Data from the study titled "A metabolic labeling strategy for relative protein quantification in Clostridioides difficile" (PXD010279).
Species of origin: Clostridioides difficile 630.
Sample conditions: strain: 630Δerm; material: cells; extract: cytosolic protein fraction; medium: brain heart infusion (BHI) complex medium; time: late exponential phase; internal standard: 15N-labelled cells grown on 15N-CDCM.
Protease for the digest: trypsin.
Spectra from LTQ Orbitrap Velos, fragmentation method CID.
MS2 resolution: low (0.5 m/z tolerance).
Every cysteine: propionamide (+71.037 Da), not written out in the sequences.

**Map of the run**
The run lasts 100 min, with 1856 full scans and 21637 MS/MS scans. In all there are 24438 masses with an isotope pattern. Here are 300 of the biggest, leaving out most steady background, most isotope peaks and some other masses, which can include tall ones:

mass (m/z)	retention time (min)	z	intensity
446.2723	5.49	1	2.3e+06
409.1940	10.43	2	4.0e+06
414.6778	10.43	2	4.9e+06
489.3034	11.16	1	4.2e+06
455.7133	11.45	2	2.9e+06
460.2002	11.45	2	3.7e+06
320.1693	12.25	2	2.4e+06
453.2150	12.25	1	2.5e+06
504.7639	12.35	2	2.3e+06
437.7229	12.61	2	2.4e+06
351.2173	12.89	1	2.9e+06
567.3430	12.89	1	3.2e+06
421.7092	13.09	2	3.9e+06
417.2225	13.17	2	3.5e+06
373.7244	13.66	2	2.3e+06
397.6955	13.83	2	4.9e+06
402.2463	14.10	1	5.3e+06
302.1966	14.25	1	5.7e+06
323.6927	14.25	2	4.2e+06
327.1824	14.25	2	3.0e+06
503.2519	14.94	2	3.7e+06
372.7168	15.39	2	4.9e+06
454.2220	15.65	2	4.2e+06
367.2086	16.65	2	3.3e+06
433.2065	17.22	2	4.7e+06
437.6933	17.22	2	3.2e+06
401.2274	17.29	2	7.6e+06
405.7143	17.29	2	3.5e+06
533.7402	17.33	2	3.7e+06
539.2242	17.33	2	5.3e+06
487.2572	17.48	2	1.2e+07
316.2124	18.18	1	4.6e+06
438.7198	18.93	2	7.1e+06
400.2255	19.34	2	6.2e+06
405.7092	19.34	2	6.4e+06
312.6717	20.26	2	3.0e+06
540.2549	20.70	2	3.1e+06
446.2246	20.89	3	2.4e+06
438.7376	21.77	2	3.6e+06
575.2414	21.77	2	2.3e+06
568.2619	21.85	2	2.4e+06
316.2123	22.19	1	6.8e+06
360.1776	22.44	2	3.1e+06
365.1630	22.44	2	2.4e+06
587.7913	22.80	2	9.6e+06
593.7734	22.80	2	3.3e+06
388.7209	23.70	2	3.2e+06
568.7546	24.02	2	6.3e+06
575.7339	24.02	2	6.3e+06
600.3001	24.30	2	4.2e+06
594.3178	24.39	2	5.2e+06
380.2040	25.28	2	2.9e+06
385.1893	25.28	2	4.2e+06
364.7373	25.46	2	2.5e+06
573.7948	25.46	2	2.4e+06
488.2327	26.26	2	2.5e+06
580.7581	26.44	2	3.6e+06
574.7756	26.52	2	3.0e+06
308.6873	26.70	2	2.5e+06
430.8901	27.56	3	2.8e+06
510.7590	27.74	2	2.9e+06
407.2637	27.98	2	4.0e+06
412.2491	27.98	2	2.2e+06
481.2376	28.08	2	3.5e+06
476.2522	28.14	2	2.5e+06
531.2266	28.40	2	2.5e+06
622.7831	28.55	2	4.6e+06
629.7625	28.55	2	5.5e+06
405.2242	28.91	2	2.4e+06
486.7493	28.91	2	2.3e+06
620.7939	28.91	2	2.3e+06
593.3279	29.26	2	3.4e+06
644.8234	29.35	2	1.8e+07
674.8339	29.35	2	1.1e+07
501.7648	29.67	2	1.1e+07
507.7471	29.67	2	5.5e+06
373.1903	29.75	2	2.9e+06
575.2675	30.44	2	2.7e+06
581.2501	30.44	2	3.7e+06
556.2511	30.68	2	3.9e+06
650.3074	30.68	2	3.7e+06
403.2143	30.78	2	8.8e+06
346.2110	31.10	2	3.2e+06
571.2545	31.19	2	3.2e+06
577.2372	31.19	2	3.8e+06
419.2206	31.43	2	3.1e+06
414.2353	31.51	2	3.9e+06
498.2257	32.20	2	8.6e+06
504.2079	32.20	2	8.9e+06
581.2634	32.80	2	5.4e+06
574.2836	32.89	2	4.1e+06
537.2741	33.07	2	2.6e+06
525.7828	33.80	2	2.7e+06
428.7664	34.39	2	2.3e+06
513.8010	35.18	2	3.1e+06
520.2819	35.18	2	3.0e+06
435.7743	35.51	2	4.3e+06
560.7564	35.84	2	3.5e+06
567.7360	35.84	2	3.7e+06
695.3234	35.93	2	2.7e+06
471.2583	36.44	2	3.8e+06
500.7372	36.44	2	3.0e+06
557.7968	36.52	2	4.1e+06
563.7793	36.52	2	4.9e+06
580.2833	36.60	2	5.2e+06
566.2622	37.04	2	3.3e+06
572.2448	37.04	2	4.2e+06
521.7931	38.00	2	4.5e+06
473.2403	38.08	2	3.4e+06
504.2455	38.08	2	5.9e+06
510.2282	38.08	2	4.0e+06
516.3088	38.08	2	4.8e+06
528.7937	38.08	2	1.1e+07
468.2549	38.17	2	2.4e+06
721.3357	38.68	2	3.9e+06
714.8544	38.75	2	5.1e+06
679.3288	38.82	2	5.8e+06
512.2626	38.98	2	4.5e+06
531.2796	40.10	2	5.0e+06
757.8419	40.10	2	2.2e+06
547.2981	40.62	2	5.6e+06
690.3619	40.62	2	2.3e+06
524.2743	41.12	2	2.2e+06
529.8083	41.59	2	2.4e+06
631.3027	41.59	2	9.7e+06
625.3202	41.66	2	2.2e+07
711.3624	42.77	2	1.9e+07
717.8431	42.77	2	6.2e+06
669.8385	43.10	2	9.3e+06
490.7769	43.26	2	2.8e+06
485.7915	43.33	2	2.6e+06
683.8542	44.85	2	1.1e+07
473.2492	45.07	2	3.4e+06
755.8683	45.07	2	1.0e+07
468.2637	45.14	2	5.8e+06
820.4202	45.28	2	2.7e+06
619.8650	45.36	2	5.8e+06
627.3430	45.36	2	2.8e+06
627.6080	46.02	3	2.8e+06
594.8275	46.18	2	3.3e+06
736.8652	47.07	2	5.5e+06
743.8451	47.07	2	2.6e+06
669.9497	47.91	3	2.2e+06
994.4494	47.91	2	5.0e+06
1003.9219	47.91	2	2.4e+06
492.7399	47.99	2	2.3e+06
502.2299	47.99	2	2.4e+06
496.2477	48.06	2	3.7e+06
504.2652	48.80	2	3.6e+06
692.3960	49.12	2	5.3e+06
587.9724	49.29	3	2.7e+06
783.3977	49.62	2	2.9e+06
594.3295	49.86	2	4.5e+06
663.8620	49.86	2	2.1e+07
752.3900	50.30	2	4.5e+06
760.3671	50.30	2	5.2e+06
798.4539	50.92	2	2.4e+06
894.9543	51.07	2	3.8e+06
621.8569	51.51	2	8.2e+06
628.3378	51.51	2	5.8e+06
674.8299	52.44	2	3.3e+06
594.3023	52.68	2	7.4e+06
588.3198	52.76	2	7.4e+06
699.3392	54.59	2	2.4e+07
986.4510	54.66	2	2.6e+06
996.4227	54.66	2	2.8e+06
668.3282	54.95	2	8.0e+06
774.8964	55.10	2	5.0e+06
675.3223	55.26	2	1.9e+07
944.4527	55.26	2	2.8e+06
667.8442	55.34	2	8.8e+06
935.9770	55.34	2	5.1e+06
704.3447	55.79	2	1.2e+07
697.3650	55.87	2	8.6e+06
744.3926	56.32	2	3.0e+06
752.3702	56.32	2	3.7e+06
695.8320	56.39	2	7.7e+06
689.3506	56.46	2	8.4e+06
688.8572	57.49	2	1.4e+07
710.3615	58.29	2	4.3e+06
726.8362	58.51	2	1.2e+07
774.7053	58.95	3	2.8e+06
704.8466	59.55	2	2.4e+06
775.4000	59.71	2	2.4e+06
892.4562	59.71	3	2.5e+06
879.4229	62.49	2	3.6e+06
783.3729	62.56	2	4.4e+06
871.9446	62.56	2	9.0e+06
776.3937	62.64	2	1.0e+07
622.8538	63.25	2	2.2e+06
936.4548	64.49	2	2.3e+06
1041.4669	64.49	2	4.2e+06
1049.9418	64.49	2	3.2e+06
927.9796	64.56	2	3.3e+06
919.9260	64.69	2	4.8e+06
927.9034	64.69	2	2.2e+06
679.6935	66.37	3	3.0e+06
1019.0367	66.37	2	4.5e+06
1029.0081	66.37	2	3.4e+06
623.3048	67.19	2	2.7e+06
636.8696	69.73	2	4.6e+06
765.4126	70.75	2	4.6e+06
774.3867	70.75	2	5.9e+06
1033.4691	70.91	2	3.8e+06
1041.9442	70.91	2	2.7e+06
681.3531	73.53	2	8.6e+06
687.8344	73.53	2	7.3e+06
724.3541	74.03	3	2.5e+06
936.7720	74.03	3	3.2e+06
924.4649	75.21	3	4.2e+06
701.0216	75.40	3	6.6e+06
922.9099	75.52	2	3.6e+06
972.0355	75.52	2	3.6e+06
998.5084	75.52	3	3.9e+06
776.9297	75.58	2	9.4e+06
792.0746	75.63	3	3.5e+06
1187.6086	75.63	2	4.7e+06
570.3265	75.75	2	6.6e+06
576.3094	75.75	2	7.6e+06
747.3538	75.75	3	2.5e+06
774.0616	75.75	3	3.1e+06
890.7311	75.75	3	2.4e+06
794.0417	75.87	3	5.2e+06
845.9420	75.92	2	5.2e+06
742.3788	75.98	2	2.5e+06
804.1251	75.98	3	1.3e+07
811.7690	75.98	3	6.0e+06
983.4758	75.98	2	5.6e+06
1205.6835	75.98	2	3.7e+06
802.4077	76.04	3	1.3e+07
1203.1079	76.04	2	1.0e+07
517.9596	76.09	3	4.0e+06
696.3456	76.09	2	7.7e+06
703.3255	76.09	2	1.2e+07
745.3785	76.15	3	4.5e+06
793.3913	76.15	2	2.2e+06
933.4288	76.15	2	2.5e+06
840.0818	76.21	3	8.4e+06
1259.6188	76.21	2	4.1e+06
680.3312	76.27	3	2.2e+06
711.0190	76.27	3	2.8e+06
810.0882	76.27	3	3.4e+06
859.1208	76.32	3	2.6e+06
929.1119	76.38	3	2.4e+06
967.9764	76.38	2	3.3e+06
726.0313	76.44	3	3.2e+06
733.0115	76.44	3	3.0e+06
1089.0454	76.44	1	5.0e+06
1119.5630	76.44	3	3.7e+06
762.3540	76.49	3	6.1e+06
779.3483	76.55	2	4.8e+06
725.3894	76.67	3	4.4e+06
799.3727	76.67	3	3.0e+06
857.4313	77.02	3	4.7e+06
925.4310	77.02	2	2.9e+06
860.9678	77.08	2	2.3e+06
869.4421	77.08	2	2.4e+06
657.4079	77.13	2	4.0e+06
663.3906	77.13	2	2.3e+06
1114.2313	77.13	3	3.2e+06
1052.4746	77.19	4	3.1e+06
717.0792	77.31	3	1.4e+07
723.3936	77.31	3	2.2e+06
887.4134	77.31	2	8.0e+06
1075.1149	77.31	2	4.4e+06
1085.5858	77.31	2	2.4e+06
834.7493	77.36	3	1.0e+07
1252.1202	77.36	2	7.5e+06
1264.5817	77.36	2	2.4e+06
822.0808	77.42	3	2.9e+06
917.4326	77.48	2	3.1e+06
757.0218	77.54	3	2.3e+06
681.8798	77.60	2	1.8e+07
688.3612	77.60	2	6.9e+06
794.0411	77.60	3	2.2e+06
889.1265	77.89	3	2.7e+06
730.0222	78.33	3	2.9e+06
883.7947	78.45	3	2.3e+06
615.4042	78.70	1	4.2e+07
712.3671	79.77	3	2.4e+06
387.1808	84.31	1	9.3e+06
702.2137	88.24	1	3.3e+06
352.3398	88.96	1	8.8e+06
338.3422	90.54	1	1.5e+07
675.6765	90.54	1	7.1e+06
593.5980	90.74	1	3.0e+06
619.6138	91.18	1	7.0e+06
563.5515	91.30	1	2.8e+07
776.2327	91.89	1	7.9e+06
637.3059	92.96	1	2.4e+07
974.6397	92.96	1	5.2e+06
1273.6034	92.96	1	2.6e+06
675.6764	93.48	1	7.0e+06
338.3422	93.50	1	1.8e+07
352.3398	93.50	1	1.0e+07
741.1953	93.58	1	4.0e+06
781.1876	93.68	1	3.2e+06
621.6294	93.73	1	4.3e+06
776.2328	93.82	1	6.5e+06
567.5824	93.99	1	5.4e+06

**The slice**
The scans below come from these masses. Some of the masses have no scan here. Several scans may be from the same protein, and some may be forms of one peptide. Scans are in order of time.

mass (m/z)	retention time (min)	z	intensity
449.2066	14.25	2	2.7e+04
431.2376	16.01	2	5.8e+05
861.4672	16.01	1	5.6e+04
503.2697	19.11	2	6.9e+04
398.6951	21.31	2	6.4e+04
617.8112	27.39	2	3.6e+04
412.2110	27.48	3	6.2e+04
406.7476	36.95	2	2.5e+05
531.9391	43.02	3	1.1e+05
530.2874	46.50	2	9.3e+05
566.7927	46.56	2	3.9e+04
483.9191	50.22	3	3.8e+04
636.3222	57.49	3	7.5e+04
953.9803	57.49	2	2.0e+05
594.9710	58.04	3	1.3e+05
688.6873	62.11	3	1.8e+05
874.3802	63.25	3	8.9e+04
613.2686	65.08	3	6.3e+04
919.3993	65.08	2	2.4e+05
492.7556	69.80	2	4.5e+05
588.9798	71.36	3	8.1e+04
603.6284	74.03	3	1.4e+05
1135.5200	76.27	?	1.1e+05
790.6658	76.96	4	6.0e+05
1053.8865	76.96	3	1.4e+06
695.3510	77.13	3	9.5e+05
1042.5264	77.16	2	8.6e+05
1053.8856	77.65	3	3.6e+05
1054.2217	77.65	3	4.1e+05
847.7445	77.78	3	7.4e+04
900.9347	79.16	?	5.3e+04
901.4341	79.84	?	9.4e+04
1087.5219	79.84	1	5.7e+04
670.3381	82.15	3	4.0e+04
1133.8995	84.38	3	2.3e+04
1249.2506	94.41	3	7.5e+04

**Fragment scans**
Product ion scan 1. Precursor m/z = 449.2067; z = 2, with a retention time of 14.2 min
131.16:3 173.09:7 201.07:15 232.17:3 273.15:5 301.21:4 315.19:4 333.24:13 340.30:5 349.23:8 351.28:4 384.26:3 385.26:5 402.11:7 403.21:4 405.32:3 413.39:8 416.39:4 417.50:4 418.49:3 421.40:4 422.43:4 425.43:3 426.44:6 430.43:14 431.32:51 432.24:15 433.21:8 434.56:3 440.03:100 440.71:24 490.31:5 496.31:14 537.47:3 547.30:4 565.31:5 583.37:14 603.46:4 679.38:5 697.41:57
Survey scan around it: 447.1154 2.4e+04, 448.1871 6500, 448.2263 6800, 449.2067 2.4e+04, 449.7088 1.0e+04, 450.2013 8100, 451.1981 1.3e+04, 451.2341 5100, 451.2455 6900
Identified fragments: a2 at 173.09, b2 at 201.07, y2 at 232.17, y3 at 333.24, y6^2 at 349.23, b4-H2O at 384.26, b4-NH3 at 385.26, precursor-H2O^2 at 440.03, y4 at 496.31, b5-H2O at 547.30, y5 at 583.37, y6-H2O at 679.38, y6 at 697.41
Putative peptide: AENSYTGR [99%]
Protein: Asparagine--tRNA ligase (asnC, Q185B5)

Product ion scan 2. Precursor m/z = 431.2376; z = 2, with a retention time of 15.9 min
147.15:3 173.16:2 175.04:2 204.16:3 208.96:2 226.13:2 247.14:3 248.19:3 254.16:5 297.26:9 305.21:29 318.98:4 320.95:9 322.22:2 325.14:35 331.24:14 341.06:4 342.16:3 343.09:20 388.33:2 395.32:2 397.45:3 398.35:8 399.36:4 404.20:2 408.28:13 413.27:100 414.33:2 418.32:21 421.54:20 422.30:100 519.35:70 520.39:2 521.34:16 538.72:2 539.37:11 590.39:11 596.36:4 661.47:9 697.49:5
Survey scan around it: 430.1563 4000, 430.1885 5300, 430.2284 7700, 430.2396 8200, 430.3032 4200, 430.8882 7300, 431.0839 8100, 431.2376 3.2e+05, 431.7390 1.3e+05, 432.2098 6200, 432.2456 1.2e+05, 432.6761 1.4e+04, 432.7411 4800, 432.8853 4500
Identified fragments: y1 at 147.15, a2 at 173.16, y2 at 248.19, b3-H2O at 254.16, y3 at 305.21, b4-H2O at 325.14, y7^2 at 331.24, b4 at 343.09, y4 at 418.32, precursor-H2O^2 at 422.30, y5 at 519.35, y5 iso1 at 520.39, b6-H2O at 539.37, y6 at 590.39, b7-H2O at 596.36, y7 at 661.47, b8-H2O at 697.49
Putative peptide: EAAATIGTK [99%]
Protein: Phenylalanine--tRNA ligase beta subunit (pheT, Q189P6)

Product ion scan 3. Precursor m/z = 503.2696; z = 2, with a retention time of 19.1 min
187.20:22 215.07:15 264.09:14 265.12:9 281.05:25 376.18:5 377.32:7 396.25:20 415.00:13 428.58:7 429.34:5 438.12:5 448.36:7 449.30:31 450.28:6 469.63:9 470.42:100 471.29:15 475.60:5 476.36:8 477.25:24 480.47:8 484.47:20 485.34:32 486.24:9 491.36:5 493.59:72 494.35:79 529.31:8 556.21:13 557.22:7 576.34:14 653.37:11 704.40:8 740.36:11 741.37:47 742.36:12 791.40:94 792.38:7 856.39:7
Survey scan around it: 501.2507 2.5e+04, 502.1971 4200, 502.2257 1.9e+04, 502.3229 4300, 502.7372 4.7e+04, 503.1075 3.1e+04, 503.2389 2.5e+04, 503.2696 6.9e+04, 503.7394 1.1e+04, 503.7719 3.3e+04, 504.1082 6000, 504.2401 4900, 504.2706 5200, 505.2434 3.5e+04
Identified fragments: a2 at 187.20, b2 at 215.07, y3 at 376.18, y7^2 at 396.25, y4 at 477.25, precursor-H2O^2 at 494.35, b5 at 529.31, y5 at 576.34, y6 at 704.40, y7 at 791.40, y7 iso1 at 792.38
Putative peptide: TISQVTNSR [99%]
Protein: DNA topoisomerase 3 (topB2, Q185E5)

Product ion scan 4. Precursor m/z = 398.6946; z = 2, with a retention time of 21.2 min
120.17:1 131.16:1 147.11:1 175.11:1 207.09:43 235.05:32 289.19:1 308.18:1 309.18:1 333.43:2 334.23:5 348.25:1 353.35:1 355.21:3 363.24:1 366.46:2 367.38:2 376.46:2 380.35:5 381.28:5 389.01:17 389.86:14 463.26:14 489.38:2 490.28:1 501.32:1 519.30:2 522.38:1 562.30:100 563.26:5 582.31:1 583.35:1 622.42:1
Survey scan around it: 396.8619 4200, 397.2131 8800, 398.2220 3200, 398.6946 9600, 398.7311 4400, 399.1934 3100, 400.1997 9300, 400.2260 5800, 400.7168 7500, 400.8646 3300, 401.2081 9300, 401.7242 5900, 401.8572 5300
Identified fragments: a2 at 207.09, b2 at 235.05, b3 at 334.23, y6^2 at 355.21, y4 at 463.26, y5 at 562.30, b5 at 563.26
Putative peptide: SFVDNSK [99%]
Protein: DNA topoisomerase 3 (topB2, Q185E5)

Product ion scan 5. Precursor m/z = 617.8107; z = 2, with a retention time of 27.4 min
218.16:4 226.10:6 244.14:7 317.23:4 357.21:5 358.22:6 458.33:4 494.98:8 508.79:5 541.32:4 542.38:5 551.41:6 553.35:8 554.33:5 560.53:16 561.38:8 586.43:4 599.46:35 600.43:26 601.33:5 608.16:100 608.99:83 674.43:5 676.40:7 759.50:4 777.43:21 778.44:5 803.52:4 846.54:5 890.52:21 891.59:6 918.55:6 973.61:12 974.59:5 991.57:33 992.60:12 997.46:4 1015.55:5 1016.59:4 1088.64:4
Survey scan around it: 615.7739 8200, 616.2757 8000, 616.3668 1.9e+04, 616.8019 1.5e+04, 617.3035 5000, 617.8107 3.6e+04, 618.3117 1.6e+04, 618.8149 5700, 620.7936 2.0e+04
Identified fragments: y2 at 218.16, b2-H2O at 226.10, b2 at 244.14, b4 at 458.33, b5-H2O at 541.32, b5-NH3 at 542.38, y10-H2O^2 at 551.41, y10^2 at 560.53, y5 at 561.38, b6 at 674.43, y6 at 676.40, y7-H2O at 759.50, y7 at 777.43, y7 iso1 at 778.44, b7 at 803.52, y8 at 890.52, y8 iso1 at 891.59, b8 at 918.55, y9-H2O at 973.61, y9 at 991.57, y9 iso1 at 992.60, b10 at 1088.64
Putative peptide: DKTLTDEDVAK [99%]
Protein: Phenylalanine--tRNA ligase beta subunit (pheT, Q189P6)

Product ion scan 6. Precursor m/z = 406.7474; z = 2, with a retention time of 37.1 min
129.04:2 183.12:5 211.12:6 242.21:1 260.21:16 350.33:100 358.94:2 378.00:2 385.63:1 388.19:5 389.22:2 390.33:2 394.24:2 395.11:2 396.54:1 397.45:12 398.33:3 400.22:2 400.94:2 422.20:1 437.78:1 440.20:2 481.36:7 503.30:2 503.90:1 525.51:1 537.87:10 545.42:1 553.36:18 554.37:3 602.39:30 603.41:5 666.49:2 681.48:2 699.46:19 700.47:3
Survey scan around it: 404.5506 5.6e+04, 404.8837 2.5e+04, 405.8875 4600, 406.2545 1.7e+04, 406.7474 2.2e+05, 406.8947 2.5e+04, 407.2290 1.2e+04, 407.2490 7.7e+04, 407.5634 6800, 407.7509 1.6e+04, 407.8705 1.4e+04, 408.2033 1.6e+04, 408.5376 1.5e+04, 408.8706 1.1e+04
Identified fragments: a2 at 183.12, b2 at 211.12, y2 at 260.21, y7^2 at 350.33, precursor-H2O^2 at 397.45, b6 at 553.36, b6 iso1 at 554.37, y6 at 602.39, y6 iso1 at 603.41, b7 at 666.49, y7-H2O at 681.48, y7 at 699.46, y7 iso1 at 700.47
Putative peptide: LPGGVEIK [99%]
Protein: Phenylalanine--tRNA ligase beta subunit (pheT, Q189P6)

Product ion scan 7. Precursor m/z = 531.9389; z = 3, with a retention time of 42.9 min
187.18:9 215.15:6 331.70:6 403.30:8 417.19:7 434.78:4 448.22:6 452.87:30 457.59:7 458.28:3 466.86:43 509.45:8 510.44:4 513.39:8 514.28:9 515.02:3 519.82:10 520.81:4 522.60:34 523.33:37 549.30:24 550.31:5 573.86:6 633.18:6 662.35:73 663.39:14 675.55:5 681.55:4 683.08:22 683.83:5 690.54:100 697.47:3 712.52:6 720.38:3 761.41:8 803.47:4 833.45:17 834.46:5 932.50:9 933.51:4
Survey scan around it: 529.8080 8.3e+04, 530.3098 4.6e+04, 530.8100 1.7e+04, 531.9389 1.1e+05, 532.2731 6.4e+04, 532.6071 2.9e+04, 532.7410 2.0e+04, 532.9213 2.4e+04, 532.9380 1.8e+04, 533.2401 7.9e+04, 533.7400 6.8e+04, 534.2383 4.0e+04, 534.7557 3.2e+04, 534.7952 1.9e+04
Identified fragments: a2 at 187.18, b2 at 215.15, y6^2 at 331.70, b7^2 at 417.19, y4 at 448.22, b4 at 458.28, b8^2 at 466.86, b9-H2O^2 at 514.28, b9^2 at 523.33, y5 at 549.30, y5 iso1 at 550.31, b10^2 at 573.86, y6 at 662.35, y6 iso1 at 663.39, y12^2 at 690.54, b6 at 720.38, y7 at 761.41, b7 at 833.45, b7 iso1 at 834.46, b8 at 932.50, b8 iso1 at 933.51
Putative peptide: TLDKDM[Oxidation]LVITN[Deamidated]GEK [95%]
Protein: Phenylalanine--tRNA ligase beta subunit (pheT, Q189P6)

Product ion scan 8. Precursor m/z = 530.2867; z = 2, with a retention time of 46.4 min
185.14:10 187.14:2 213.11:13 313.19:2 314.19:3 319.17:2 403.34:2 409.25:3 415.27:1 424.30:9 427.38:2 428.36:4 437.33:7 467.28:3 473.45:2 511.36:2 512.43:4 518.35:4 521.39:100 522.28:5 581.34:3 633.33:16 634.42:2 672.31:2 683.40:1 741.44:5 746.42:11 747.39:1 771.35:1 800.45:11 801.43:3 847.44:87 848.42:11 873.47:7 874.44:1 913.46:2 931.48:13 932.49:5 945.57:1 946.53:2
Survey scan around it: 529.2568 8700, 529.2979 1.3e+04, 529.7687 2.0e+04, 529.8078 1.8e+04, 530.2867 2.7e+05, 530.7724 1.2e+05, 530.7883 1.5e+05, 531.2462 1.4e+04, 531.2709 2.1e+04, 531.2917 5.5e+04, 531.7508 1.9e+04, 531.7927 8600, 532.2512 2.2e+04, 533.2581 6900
Identified fragments: a2 at 185.14, b2 at 213.11, b3 at 314.19, b4-H2O at 409.25, y7^2 at 424.30, b4 at 427.38, y4 at 518.35, precursor-H2O^2 at 521.39, y5 at 633.33, y5 iso1 at 634.42, y6 at 746.42, y6 iso1 at 747.39, y7 at 847.44, y7 iso1 at 848.42
Putative peptide: LVTLDDVER [99%]
Protein: Phenylalanine--tRNA ligase beta subunit (pheT, Q189P6)

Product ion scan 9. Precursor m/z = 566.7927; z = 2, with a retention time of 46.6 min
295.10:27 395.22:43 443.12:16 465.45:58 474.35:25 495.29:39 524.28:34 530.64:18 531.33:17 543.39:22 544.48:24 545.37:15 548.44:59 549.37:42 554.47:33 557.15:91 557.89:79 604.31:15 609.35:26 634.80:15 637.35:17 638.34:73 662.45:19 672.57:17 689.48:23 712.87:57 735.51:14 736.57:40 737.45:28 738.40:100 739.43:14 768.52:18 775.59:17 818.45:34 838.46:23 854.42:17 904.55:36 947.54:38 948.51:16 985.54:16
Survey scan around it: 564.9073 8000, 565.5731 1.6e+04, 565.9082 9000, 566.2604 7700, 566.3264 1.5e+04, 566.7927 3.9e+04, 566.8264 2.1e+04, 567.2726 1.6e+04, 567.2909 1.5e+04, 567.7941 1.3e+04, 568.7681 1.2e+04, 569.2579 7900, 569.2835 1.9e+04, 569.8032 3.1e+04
Identified fragments: no ion series assigned
Putative peptide: no confident match

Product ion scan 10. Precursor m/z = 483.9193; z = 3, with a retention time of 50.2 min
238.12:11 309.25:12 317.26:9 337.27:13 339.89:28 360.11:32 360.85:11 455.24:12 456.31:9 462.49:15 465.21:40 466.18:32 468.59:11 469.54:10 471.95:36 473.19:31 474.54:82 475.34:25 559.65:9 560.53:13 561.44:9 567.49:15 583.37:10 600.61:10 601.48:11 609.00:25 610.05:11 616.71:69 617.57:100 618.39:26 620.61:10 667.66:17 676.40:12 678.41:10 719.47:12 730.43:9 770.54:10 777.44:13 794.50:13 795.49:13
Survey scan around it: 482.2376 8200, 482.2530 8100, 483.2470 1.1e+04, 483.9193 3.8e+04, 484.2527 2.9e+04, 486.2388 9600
Identified fragments: y3 at 317.26, b6^2 at 337.27, y12^3 at 455.24, y10^2 or b5 at 560.53, b10^2 at 567.49, b11^2 at 616.71, y6 at 676.40, y7 at 777.44
Putative peptide: SKDKTLTDEDVAK [99%]
Protein: Phenylalanine--tRNA ligase beta subunit (pheT, Q189P6)

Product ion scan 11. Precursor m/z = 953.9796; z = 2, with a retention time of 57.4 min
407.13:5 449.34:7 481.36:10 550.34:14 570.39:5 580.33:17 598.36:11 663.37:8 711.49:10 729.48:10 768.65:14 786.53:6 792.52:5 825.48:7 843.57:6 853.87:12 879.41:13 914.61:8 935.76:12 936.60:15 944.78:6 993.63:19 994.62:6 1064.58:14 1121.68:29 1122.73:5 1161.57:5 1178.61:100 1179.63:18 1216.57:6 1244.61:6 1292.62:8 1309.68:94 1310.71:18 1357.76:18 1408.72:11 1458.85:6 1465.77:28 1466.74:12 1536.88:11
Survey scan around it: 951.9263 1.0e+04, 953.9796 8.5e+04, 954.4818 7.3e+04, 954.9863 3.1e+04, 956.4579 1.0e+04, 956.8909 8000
Identified fragments: y4 at 449.34, b6-H2O at 481.36, y5 at 550.34, a7 at 570.39, b7-H2O at 580.33, b7 at 598.36, y6 at 663.37, b8-H2O at 711.49, b8 at 729.48, b9 at 786.53, y7 at 792.52, b10 at 843.57, y18^2 at 853.87, y8 at 879.41, b11 at 914.61, y9 at 993.63, y9 iso1 at 994.62, y10 at 1064.58, y11 at 1121.68, y11 iso1 at 1122.73, y12-NH3 at 1161.57, y12 at 1178.61, y12 iso1 at 1179.63, a14 at 1216.57, b14 at 1244.61, y13-NH3 at 1292.62, y13 at 1309.68, y13 iso1 at 1310.71, b15 at 1357.76, y14 at 1408.72, b16 at 1458.85, y15 at 1465.77, y15 iso1 at 1466.74, y16 at 1536.88
Putative peptide: SLGLAGVMGGANSEITSNTK [99%]
Protein: Phenylalanine--tRNA ligase beta subunit (pheT, Q189P6)

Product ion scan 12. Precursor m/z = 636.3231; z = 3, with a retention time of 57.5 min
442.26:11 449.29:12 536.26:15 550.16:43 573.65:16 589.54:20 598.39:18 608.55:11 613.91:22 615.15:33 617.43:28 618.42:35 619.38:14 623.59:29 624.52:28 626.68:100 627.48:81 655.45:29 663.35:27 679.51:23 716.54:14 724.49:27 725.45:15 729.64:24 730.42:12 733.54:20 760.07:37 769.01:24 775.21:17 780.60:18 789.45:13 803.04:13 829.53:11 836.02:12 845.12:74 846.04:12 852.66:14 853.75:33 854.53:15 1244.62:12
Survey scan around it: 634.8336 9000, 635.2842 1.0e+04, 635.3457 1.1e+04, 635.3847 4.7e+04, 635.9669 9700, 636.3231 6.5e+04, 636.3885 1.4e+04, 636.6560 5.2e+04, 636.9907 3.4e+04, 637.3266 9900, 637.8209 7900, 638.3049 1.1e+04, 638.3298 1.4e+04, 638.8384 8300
Same neutral mass as scan 11, in a different charge state and at about the same time. The peaks in common include that scan's b7, b14, y4, y5, y6 and y18^2.
Identified fragments: b5 at 442.26, y4 at 449.29, y5 at 550.16, b7 at 598.39, b14-H2O^2 at 613.91, y13^2 at 655.45, y6 at 663.35, b15^2 at 679.51, y15-H2O^2 at 724.49, y15^2 at 733.54, y16-H2O^2 at 760.07, y16^2 at 769.01, y18-H2O^2 at 845.12, y18^2 at 853.75, b14 at 1244.62
Putative peptide: SLGLAGVMGGANSEITSNTK [90%]
Protein: Phenylalanine--tRNA ligase beta subunit (pheT, Q189P6)

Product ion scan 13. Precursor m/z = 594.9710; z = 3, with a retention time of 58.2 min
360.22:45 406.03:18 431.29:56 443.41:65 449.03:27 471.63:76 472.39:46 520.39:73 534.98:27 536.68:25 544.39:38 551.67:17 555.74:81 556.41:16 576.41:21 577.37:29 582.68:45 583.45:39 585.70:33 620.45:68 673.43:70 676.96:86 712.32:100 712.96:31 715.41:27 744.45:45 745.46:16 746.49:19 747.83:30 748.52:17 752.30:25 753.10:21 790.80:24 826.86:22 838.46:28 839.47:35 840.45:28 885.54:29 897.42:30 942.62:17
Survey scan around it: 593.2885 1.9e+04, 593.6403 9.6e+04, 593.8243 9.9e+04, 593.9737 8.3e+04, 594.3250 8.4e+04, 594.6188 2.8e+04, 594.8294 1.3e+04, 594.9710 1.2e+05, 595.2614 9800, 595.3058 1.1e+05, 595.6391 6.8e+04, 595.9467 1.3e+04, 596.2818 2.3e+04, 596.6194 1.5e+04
Identified fragments: y3 at 360.22, y4 at 431.29, b9^2 at 520.39, y10^2 at 534.98, y5 at 544.39, b10^2 at 555.74, b11^2 at 620.45, y6 at 673.43, b12^2 at 676.96, b13^2 at 712.32, b6 at 715.41, y7 at 744.45, y7 iso1 at 745.46, b14^2 at 747.83
Putative peptide: NEKDLDPNLAEIAANR [90%]
Protein: Phenylalanine--tRNA ligase beta subunit (pheT, Q189P6)

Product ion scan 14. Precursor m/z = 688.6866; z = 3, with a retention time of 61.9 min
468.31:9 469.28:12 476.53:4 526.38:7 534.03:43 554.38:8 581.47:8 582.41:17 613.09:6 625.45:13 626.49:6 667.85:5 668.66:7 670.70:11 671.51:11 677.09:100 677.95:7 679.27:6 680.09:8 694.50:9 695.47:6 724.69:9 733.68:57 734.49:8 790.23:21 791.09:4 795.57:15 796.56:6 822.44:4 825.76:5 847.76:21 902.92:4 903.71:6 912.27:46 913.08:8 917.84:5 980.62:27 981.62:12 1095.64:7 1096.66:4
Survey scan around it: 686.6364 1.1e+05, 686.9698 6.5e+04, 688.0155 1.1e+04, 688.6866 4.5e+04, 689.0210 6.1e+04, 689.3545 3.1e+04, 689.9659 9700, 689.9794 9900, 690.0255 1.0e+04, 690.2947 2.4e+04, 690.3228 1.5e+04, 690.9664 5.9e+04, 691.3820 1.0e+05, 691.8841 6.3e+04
Identified fragments: b4-H2O at 468.31, b4-NH3 at 469.28, y4 at 526.38, b9-H2O^2 at 534.03, b5-H2O at 581.47, b5-NH3 at 582.41, y11^2 at 613.09, y5 at 625.45, y12^2 at 677.09, b6-H2O at 694.50, y13-H2O^2 at 724.69, y13^2 at 733.68, y14^2 at 790.23, y7 at 795.57, y7 iso1 at 796.56, y15^2 at 847.76, y16^2 at 912.27, y9 at 980.62, y9 iso1 at 981.62, y10 at 1095.64, y10 iso1 at 1096.66
Putative peptide: QIEDIIKEN[Deamidated]GQGLVESYK [95%]
Protein: Phenylalanine--tRNA ligase beta subunit (pheT, Q189P6)

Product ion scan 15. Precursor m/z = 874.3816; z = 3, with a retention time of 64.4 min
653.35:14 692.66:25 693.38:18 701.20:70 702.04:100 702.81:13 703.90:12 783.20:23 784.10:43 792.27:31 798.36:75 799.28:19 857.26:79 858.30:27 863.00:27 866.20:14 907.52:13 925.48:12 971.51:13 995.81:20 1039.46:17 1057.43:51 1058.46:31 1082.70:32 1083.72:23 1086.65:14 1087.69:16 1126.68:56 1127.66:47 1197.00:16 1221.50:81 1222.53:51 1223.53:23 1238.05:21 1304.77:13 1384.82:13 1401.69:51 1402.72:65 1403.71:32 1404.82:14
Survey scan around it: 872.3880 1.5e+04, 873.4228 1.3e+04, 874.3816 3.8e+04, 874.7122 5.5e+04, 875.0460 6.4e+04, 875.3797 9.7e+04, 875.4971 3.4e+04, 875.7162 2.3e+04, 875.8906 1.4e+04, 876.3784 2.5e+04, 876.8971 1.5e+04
Identified fragments: no ion series assigned
Putative peptide: not identified

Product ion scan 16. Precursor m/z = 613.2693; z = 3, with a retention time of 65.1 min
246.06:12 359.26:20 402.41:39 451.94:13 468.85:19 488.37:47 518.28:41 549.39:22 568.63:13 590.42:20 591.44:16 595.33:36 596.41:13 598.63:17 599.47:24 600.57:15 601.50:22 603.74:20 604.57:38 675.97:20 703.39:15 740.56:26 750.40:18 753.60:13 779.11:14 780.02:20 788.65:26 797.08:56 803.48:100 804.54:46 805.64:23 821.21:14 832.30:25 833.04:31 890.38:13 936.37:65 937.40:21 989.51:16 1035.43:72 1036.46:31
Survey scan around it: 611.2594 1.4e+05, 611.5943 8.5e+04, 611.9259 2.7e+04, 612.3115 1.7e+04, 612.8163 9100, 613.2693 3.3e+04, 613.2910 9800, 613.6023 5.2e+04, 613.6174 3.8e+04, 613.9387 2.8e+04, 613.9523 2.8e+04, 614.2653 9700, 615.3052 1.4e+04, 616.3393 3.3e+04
Identified fragments: y2 at 246.06, y3 at 359.26, y6^2 or b7-H2O^2 at 402.41, y7^2 at 451.94, b8^2 at 468.85, y4 at 488.37, b9^2 at 518.28, b11^2 at 675.97, b12^2 at 740.56, b6 at 750.40, b13^2 at 797.08, y6 at 803.48, y6 iso1 at 804.54, b7 at 821.21, b14^2 at 832.30, b8 at 936.37, b8 iso1 at 937.40, b9 at 1035.43, b9 iso1 at 1036.46
Putative peptide: TDM[Oxidation]EQEADVWEEIAR [99%]
Protein: Phenylalanine--tRNA ligase beta subunit (pheT, Q189P6)

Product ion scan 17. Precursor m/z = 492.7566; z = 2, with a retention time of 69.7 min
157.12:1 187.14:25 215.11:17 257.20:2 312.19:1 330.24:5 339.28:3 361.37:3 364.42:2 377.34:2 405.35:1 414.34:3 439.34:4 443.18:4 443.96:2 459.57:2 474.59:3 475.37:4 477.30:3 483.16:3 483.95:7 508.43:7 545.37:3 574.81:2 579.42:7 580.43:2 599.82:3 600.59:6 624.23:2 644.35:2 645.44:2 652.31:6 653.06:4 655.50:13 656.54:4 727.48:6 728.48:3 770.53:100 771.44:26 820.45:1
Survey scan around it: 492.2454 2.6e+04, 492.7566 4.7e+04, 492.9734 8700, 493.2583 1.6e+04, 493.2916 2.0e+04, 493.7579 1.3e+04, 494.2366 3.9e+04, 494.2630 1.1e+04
Identified fragments: a2 at 187.14, b2 at 215.11, b3-H2O at 312.19, b3 at 330.24, y3 at 361.37, b4 at 477.30, precursor-H2O^2 at 483.95, y4 at 508.43, b5 at 624.23, y5 at 655.50, y5 iso1 at 656.54, y6 at 770.53, y6 iso1 at 771.44, b7-H2O at 820.45
Putative peptide: DVDFFTLK [98%]
Protein: Phenylalanine--tRNA ligase beta subunit (pheT, Q189P6)

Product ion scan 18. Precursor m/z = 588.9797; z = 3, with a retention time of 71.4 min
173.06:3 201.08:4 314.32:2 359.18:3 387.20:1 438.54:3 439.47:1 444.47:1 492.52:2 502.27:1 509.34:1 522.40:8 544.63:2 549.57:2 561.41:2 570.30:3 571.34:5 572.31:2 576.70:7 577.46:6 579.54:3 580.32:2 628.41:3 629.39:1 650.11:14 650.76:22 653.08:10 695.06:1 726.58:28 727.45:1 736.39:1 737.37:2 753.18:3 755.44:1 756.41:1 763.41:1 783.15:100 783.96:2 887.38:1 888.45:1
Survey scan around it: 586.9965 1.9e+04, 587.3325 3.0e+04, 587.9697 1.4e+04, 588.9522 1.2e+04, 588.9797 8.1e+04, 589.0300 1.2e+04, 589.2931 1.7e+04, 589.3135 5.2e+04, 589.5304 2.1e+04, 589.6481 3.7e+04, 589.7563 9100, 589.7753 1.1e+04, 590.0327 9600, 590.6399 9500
Identified fragments: a2 at 173.06, b2 at 201.08, y13^3 at 522.40, y10-H2O^2 at 579.54, y5 at 628.41, y5 iso1 at 629.39, y11^2 at 653.08, y12^2 at 726.58, y13^2 at 783.15
Putative peptide: TVLFESANFKPENIR [99%]
Protein: Phenylalanine--tRNA ligase beta subunit (pheT, Q189P6)

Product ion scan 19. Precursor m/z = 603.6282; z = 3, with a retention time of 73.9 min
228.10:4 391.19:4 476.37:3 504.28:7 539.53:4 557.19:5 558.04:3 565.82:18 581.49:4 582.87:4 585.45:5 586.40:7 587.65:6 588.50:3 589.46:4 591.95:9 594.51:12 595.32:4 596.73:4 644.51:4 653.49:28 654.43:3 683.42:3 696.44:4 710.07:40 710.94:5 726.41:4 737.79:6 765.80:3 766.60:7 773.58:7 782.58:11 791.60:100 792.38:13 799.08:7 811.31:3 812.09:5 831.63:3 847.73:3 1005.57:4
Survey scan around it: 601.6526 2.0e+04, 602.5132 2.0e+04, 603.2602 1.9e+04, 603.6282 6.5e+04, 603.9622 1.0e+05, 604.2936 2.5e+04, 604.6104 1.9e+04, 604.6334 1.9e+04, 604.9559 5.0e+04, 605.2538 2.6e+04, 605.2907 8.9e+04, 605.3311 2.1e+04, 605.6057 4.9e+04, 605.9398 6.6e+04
Identified fragments: b3 at 228.10, b4 at 391.19, b5 at 504.28, y9^2 at 539.53, b10^2 at 557.19, y14^3 at 565.82, b11-H2O^2 at 591.95, y10^2 at 596.73, y11^2 at 653.49, y6 at 696.44, y12^2 at 710.07, y13-H2O^2 at 782.58, y13^2 at 791.60, y7 at 811.31
Putative peptide: GGIYILDHEDSYELGK [99%]
Protein: Phenylalanine--tRNA ligase beta subunit (pheT, Q189P6)

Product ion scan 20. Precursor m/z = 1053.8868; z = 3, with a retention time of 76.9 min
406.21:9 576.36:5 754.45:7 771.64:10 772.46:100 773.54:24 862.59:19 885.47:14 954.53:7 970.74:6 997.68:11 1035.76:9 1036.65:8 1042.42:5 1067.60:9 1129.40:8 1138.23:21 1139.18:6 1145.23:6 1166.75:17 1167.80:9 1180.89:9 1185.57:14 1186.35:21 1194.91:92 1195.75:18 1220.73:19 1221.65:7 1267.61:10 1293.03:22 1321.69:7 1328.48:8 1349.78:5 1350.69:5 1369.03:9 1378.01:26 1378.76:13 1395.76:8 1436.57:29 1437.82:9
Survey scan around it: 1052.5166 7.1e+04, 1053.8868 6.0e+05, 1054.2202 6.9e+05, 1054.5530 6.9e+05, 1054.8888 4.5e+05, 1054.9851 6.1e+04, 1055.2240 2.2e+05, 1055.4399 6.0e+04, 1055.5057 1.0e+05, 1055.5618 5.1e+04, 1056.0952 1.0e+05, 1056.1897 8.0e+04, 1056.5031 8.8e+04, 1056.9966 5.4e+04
Identified fragments: y4 at 406.21, y6 at 576.36, y8-H2O at 754.45, y8 at 772.46, y8 iso1 at 773.54, b17^2 at 862.59, y9 at 885.47, b9 at 954.53, b19^2 at 970.74, y20^2 at 997.68, b10 at 1067.60, b22^2 at 1138.23, b11 at 1166.75, b23-H2O^2 at 1185.57, b23^2 at 1194.91, y12 at 1220.73, y12 iso1 at 1221.65, b12 at 1267.61, b25^2 at 1293.03, y26-H2O^2 at 1321.69, b26^2 at 1328.48, y13 at 1349.78, y13 iso1 at 1350.69, b27^2 at 1378.01, b14 at 1395.76, y14 at 1436.57
Putative peptide: VDIGDKVVQIVTGATNISEGDYIPVAVN[Deamidated]GSK [85%]; or anything else [15%]
Protein: Phenylalanine--tRNA ligase beta subunit (pheT, Q189P6)

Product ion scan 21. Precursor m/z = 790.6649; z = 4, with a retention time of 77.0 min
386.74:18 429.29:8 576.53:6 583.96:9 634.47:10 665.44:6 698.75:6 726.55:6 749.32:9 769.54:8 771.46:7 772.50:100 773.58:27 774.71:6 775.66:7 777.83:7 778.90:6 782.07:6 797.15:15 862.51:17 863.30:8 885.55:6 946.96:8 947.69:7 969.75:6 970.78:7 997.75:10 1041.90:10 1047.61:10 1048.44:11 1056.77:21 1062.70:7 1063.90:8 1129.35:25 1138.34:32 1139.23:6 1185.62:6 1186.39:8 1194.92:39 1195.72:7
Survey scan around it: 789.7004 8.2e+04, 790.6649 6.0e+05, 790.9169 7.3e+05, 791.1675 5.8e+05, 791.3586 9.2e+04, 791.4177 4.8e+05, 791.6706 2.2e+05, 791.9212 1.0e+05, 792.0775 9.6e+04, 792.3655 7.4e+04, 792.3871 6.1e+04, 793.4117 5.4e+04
The same neutral mass as scan 20, at another charge and at about the same time. Shared peaks include scan 20's b17^2, b19^2, b22^2, b23^2, y8, y9 and y20^2.
Identified fragments: y8^2 at 386.74, b11^2 at 583.96, b12^2 at 634.47, b15^2 at 749.32, y8 at 772.50, y8 iso1 at 773.58, y15^2 at 775.66, b16-H2O^2 at 797.15, b17^2 at 862.51, y9 at 885.55, y19^2 at 946.96, b19^2 at 970.78, y20^2 at 997.75, y10 at 1048.44, b21^2 at 1056.77, b22-H2O^2 at 1129.35, b22^2 at 1138.34, b23-H2O^2 at 1185.62, b23^2 at 1194.92
Putative peptide: VDIGDKVVQIVTGATNISEGDYIPVAVN[Deamidated]GSK [80%]; or anything else [20%]
Protein: Phenylalanine--tRNA ligase beta subunit (pheT, Q189P6), if the peptide is right

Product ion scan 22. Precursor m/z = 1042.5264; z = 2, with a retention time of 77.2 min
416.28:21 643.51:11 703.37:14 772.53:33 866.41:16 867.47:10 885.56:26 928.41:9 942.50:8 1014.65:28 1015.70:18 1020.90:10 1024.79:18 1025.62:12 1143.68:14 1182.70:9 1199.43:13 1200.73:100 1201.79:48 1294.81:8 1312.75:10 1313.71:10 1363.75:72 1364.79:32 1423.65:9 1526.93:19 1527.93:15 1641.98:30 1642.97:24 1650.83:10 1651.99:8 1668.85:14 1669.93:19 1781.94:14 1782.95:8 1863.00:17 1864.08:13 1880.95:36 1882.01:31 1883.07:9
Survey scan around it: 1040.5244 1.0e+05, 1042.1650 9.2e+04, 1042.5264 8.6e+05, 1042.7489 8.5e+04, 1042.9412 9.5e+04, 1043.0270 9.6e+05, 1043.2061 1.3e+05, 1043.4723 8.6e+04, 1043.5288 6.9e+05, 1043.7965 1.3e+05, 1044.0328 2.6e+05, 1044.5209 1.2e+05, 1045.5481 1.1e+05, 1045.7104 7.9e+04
Identified fragments: y4 at 416.28, y6 at 643.51, b6-H2O at 703.37, y7 at 772.53, b7-H2O at 866.41, b7-H2O iso1 at 867.47, y8 at 885.56, y16^2 at 928.41, y9 at 1014.65, y9 iso1 at 1015.70, y10 at 1143.68, y11-H2O at 1182.70, b10 at 1199.43, y11 at 1200.73, y11 iso1 at 1201.79, b11 at 1312.75, b11 iso1 at 1313.71, y12 at 1363.75, y12 iso1 at 1364.79, b12-H2O at 1423.65, y13 at 1526.93, y13 iso1 at 1527.93, y14 at 1641.98, y14 iso1 at 1642.97, b14-H2O at 1650.83, b14-H2O iso1 at 1651.99, b14 at 1668.85, b15 at 1781.94, b15 iso1 at 1782.95, b16-H2O at 1863.00, b16-H2O iso1 at 1864.08, b16 at 1880.95, b16 iso1 at 1882.01
Putative peptide: VETIDYYGEEIENILVGK [99%]
Protein: Phenylalanine--tRNA ligase beta subunit (pheT, Q189P6)

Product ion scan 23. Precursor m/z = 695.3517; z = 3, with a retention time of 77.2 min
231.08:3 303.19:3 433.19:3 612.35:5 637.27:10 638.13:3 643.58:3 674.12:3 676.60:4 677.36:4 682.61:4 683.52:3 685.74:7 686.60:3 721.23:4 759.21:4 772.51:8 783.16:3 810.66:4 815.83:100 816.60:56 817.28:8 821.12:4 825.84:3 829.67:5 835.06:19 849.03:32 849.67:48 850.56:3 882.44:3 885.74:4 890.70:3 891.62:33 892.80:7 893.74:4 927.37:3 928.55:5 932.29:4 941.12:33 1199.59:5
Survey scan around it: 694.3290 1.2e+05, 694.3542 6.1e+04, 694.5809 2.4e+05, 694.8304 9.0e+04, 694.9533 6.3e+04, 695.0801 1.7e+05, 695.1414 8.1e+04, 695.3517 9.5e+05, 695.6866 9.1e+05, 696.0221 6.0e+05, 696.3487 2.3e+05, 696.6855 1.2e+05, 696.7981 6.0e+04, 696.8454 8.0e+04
The same neutral mass as scan 22, at another charge and at about the same time. Shared peaks include scan 22's b10, y6, y7, y8 and y16^2.
Identified fragments: y3 at 303.19, y6 at 643.58, y12^2 at 682.61, y7 at 772.51, b14^2 at 835.06, b15-H2O^2 at 882.44, y8 at 885.74, b15^2 at 891.62, y16^2 at 928.55, b16^2 at 941.12, b10 at 1199.59
Putative peptide: VETIDYYGEEIENILVGK [90%]
Protein: Phenylalanine--tRNA ligase beta subunit (pheT, Q189P6)

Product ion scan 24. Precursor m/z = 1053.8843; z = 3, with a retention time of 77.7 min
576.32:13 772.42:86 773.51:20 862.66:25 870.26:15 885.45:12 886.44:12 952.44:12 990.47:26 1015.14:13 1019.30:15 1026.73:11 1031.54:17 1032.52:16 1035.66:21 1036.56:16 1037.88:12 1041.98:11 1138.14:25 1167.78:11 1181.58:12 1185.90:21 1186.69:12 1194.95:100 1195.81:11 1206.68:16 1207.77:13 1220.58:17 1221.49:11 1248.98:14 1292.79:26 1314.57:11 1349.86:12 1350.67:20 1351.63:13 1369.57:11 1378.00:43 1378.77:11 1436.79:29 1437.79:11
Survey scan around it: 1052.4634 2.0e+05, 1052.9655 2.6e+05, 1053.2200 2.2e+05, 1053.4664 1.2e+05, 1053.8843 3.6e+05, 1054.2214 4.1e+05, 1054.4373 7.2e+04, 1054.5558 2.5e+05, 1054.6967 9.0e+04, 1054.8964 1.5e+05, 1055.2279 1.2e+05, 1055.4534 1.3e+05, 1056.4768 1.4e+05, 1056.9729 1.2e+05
The same precursor as scan 20. Recurring here: scan 20's b23^2, b25^2, b27^2, y6, y8, y9, y12 and y14.
Identified fragments: y6 at 576.32, y8 at 772.42, y8 iso1 at 773.51, b17^2 at 862.66, y9 at 885.45, y10-NH3 at 1031.54, b22^2 at 1138.14, y23^2 at 1167.78, b23^2 at 1194.95, y12 at 1220.58, y12 iso1 at 1221.49, b25^2 at 1292.79, b27^2 at 1378.00, y14 at 1436.79, y14 iso1 at 1437.79
Putative peptide: VDIGDKVVQIVTGATNISEGDYIPVAVN[Deamidated]GSK [80%]; or anything else [20%]
Protein: Phenylalanine--tRNA ligase beta subunit (pheT, Q189P6), if the peptide is right

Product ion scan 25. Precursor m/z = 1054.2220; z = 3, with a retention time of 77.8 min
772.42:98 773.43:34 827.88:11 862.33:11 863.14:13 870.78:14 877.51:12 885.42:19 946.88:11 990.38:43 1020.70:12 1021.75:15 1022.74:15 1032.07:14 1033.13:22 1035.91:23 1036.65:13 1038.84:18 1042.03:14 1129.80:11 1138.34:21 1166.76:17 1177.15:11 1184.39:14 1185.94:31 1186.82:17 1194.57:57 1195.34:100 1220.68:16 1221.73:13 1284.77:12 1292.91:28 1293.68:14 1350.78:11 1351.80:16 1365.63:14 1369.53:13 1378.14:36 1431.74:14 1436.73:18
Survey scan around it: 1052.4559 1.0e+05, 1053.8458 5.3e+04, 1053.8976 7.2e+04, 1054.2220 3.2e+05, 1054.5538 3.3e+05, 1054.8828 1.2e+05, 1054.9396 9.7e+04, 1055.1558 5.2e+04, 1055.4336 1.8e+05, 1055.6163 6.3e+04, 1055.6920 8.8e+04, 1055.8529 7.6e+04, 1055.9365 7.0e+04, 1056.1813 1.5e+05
Identified fragments: y8 at 772.42, y8 iso1 at 773.43, y9 at 885.42, y19^2 at 946.88, b22^2 at 1138.34, b11 at 1166.76, b23^2 at 1194.57, y12 at 1220.68, y12 iso1 at 1221.73, b25^2 at 1292.91, b27^2 at 1378.14, y14 at 1436.73
Putative peptide: VDIGDKVVQIVTGATNISEGDYIPVAVN[Deamidated]GSK as its M+1 isotope [50%]; or anything else [50%]
Protein: Phenylalanine--tRNA ligase beta subunit (pheT, Q189P6), if the peptide is right

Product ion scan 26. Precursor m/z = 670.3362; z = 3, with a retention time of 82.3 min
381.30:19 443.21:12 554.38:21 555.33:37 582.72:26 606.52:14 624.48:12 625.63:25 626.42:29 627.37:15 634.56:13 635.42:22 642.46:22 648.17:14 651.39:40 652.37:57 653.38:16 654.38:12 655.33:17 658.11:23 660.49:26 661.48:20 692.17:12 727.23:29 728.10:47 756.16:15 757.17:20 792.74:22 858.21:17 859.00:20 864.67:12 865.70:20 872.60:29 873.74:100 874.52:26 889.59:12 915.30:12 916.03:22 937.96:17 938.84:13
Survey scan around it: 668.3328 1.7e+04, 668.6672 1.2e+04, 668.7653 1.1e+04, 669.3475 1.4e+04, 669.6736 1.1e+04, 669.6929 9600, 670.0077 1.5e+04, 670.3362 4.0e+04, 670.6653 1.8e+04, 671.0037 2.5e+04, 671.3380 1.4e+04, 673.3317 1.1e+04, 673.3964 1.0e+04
Identified fragments: b9^2 at 582.72, b5-H2O at 651.39, y14^2 at 858.21, b7 at 889.59
Putative peptide: FFCSLYGFKGNELKER [40%]; or anything else [60%]
Protein: ABC superfamily ATP binding cassette transporter, ABC protein (BN1095_550039, A0A068ZY52), if the peptide is right

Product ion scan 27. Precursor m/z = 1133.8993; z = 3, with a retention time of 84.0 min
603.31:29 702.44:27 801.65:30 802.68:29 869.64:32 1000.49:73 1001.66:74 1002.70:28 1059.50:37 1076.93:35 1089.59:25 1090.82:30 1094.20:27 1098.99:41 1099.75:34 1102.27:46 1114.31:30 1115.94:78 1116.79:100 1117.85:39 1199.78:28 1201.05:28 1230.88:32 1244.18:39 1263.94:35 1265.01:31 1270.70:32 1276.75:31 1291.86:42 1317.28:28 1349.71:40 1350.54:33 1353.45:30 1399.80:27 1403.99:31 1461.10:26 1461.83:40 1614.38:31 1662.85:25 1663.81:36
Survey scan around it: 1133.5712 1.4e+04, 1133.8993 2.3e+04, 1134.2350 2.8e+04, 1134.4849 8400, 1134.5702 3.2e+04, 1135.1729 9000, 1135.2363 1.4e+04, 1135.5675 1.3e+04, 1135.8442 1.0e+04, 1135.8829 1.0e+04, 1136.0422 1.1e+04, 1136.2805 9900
Identified fragments: no ion series assigned
Putative peptide: unknown

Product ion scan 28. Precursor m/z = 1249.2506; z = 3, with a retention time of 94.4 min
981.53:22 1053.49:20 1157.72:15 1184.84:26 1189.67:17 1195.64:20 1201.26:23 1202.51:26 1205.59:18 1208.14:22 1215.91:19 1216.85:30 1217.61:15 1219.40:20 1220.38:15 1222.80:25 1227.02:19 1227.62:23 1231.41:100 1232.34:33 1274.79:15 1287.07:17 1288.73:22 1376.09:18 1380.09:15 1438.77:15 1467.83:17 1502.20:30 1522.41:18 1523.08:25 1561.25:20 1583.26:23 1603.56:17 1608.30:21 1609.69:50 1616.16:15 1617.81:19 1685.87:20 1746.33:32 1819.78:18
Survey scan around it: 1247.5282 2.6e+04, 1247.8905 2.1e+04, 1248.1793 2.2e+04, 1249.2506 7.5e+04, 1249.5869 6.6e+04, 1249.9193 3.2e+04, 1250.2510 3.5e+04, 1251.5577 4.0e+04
Identified fragments: no ion series assigned
Putative peptide: unidentified

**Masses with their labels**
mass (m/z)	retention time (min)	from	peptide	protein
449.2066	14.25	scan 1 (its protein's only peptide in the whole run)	AENSYTGR	asnC (rests on one peptide)
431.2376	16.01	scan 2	EAAATIGTK	pheT
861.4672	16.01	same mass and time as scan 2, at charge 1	EAAATIGTK	pheT
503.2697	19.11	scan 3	TISQVTNSR	topB2
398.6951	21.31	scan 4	SFVDNSK	topB2
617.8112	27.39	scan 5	DKTLTDEDVAK	pheT
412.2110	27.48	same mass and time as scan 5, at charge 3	DKTLTDEDVAK	pheT
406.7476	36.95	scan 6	LPGGVEIK	pheT
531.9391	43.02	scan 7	TLDKDM[Oxidation]LVITN[Deamidated]GEK	pheT
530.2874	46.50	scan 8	LVTLDDVER	pheT
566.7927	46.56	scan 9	not assigned	-
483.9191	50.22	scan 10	SKDKTLTDEDVAK	pheT
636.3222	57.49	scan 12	SLGLAGVMGGANSEITSNTK	pheT
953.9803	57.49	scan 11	SLGLAGVMGGANSEITSNTK	pheT
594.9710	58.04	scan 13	NEKDLDPNLAEIAANR	pheT
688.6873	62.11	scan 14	QIEDIIKEN[Deamidated]GQGLVESYK	pheT
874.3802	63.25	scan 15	not assigned	-
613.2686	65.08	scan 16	TDM[Oxidation]EQEADVWEEIAR	pheT
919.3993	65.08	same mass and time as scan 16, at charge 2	TDM[Oxidation]EQEADVWEEIAR	pheT
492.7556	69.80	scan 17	DVDFFTLK	pheT
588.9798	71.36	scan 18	TVLFESANFKPENIR	pheT
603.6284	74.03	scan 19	GGIYILDHEDSYELGK	pheT
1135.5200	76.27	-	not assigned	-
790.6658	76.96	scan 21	VDIGDKVVQIVTGATNISEGDYIPVAVN[Deamidated]GSK (uncertain)	pheT, if the peptide is right
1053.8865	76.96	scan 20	VDIGDKVVQIVTGATNISEGDYIPVAVN[Deamidated]GSK	pheT
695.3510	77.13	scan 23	VETIDYYGEEIENILVGK	pheT
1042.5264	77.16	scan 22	VETIDYYGEEIENILVGK	pheT
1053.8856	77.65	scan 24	VDIGDKVVQIVTGATNISEGDYIPVAVN[Deamidated]GSK (uncertain)	pheT, if the peptide is right
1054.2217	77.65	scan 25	VDIGDKVVQIVTGATNISEGDYIPVAVN[Deamidated]GSK as its M+1 isotope (only a guess)	pheT, if the peptide is right
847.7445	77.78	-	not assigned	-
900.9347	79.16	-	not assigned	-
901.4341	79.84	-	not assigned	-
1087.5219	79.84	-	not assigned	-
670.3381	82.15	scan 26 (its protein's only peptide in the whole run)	FFCSLYGFKGNELKER (only a guess)	ABC superfamily ATP binding cassette transporter, ABC protein (A0A068ZY52), if the peptide is right (rests on one peptide)
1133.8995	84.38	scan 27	not assigned	-
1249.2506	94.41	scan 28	not assigned	-

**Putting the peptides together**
- Scans 2, 5, 6, 7, 8, 10, 11, 12, 13, 14, 16, 17, 18, 19, 20, 22 and 23: 15 peptides of Phenylalanine--tRNA ligase beta subunit (pheT, Q189P6). These scans cover residues 32-49, 67-105, 137-152, 185-193, 294-351, 367-382, 460-474, 610-617, 723-740 and 765-777 of its 797 residues. Scans 21, 24 and 25 may belong here too.
- Scans 3 and 4: 2 peptides of DNA topoisomerase 3 (topB2, Q185E5). These scans cover residues 358-364 and 622-630 of its 706 residues.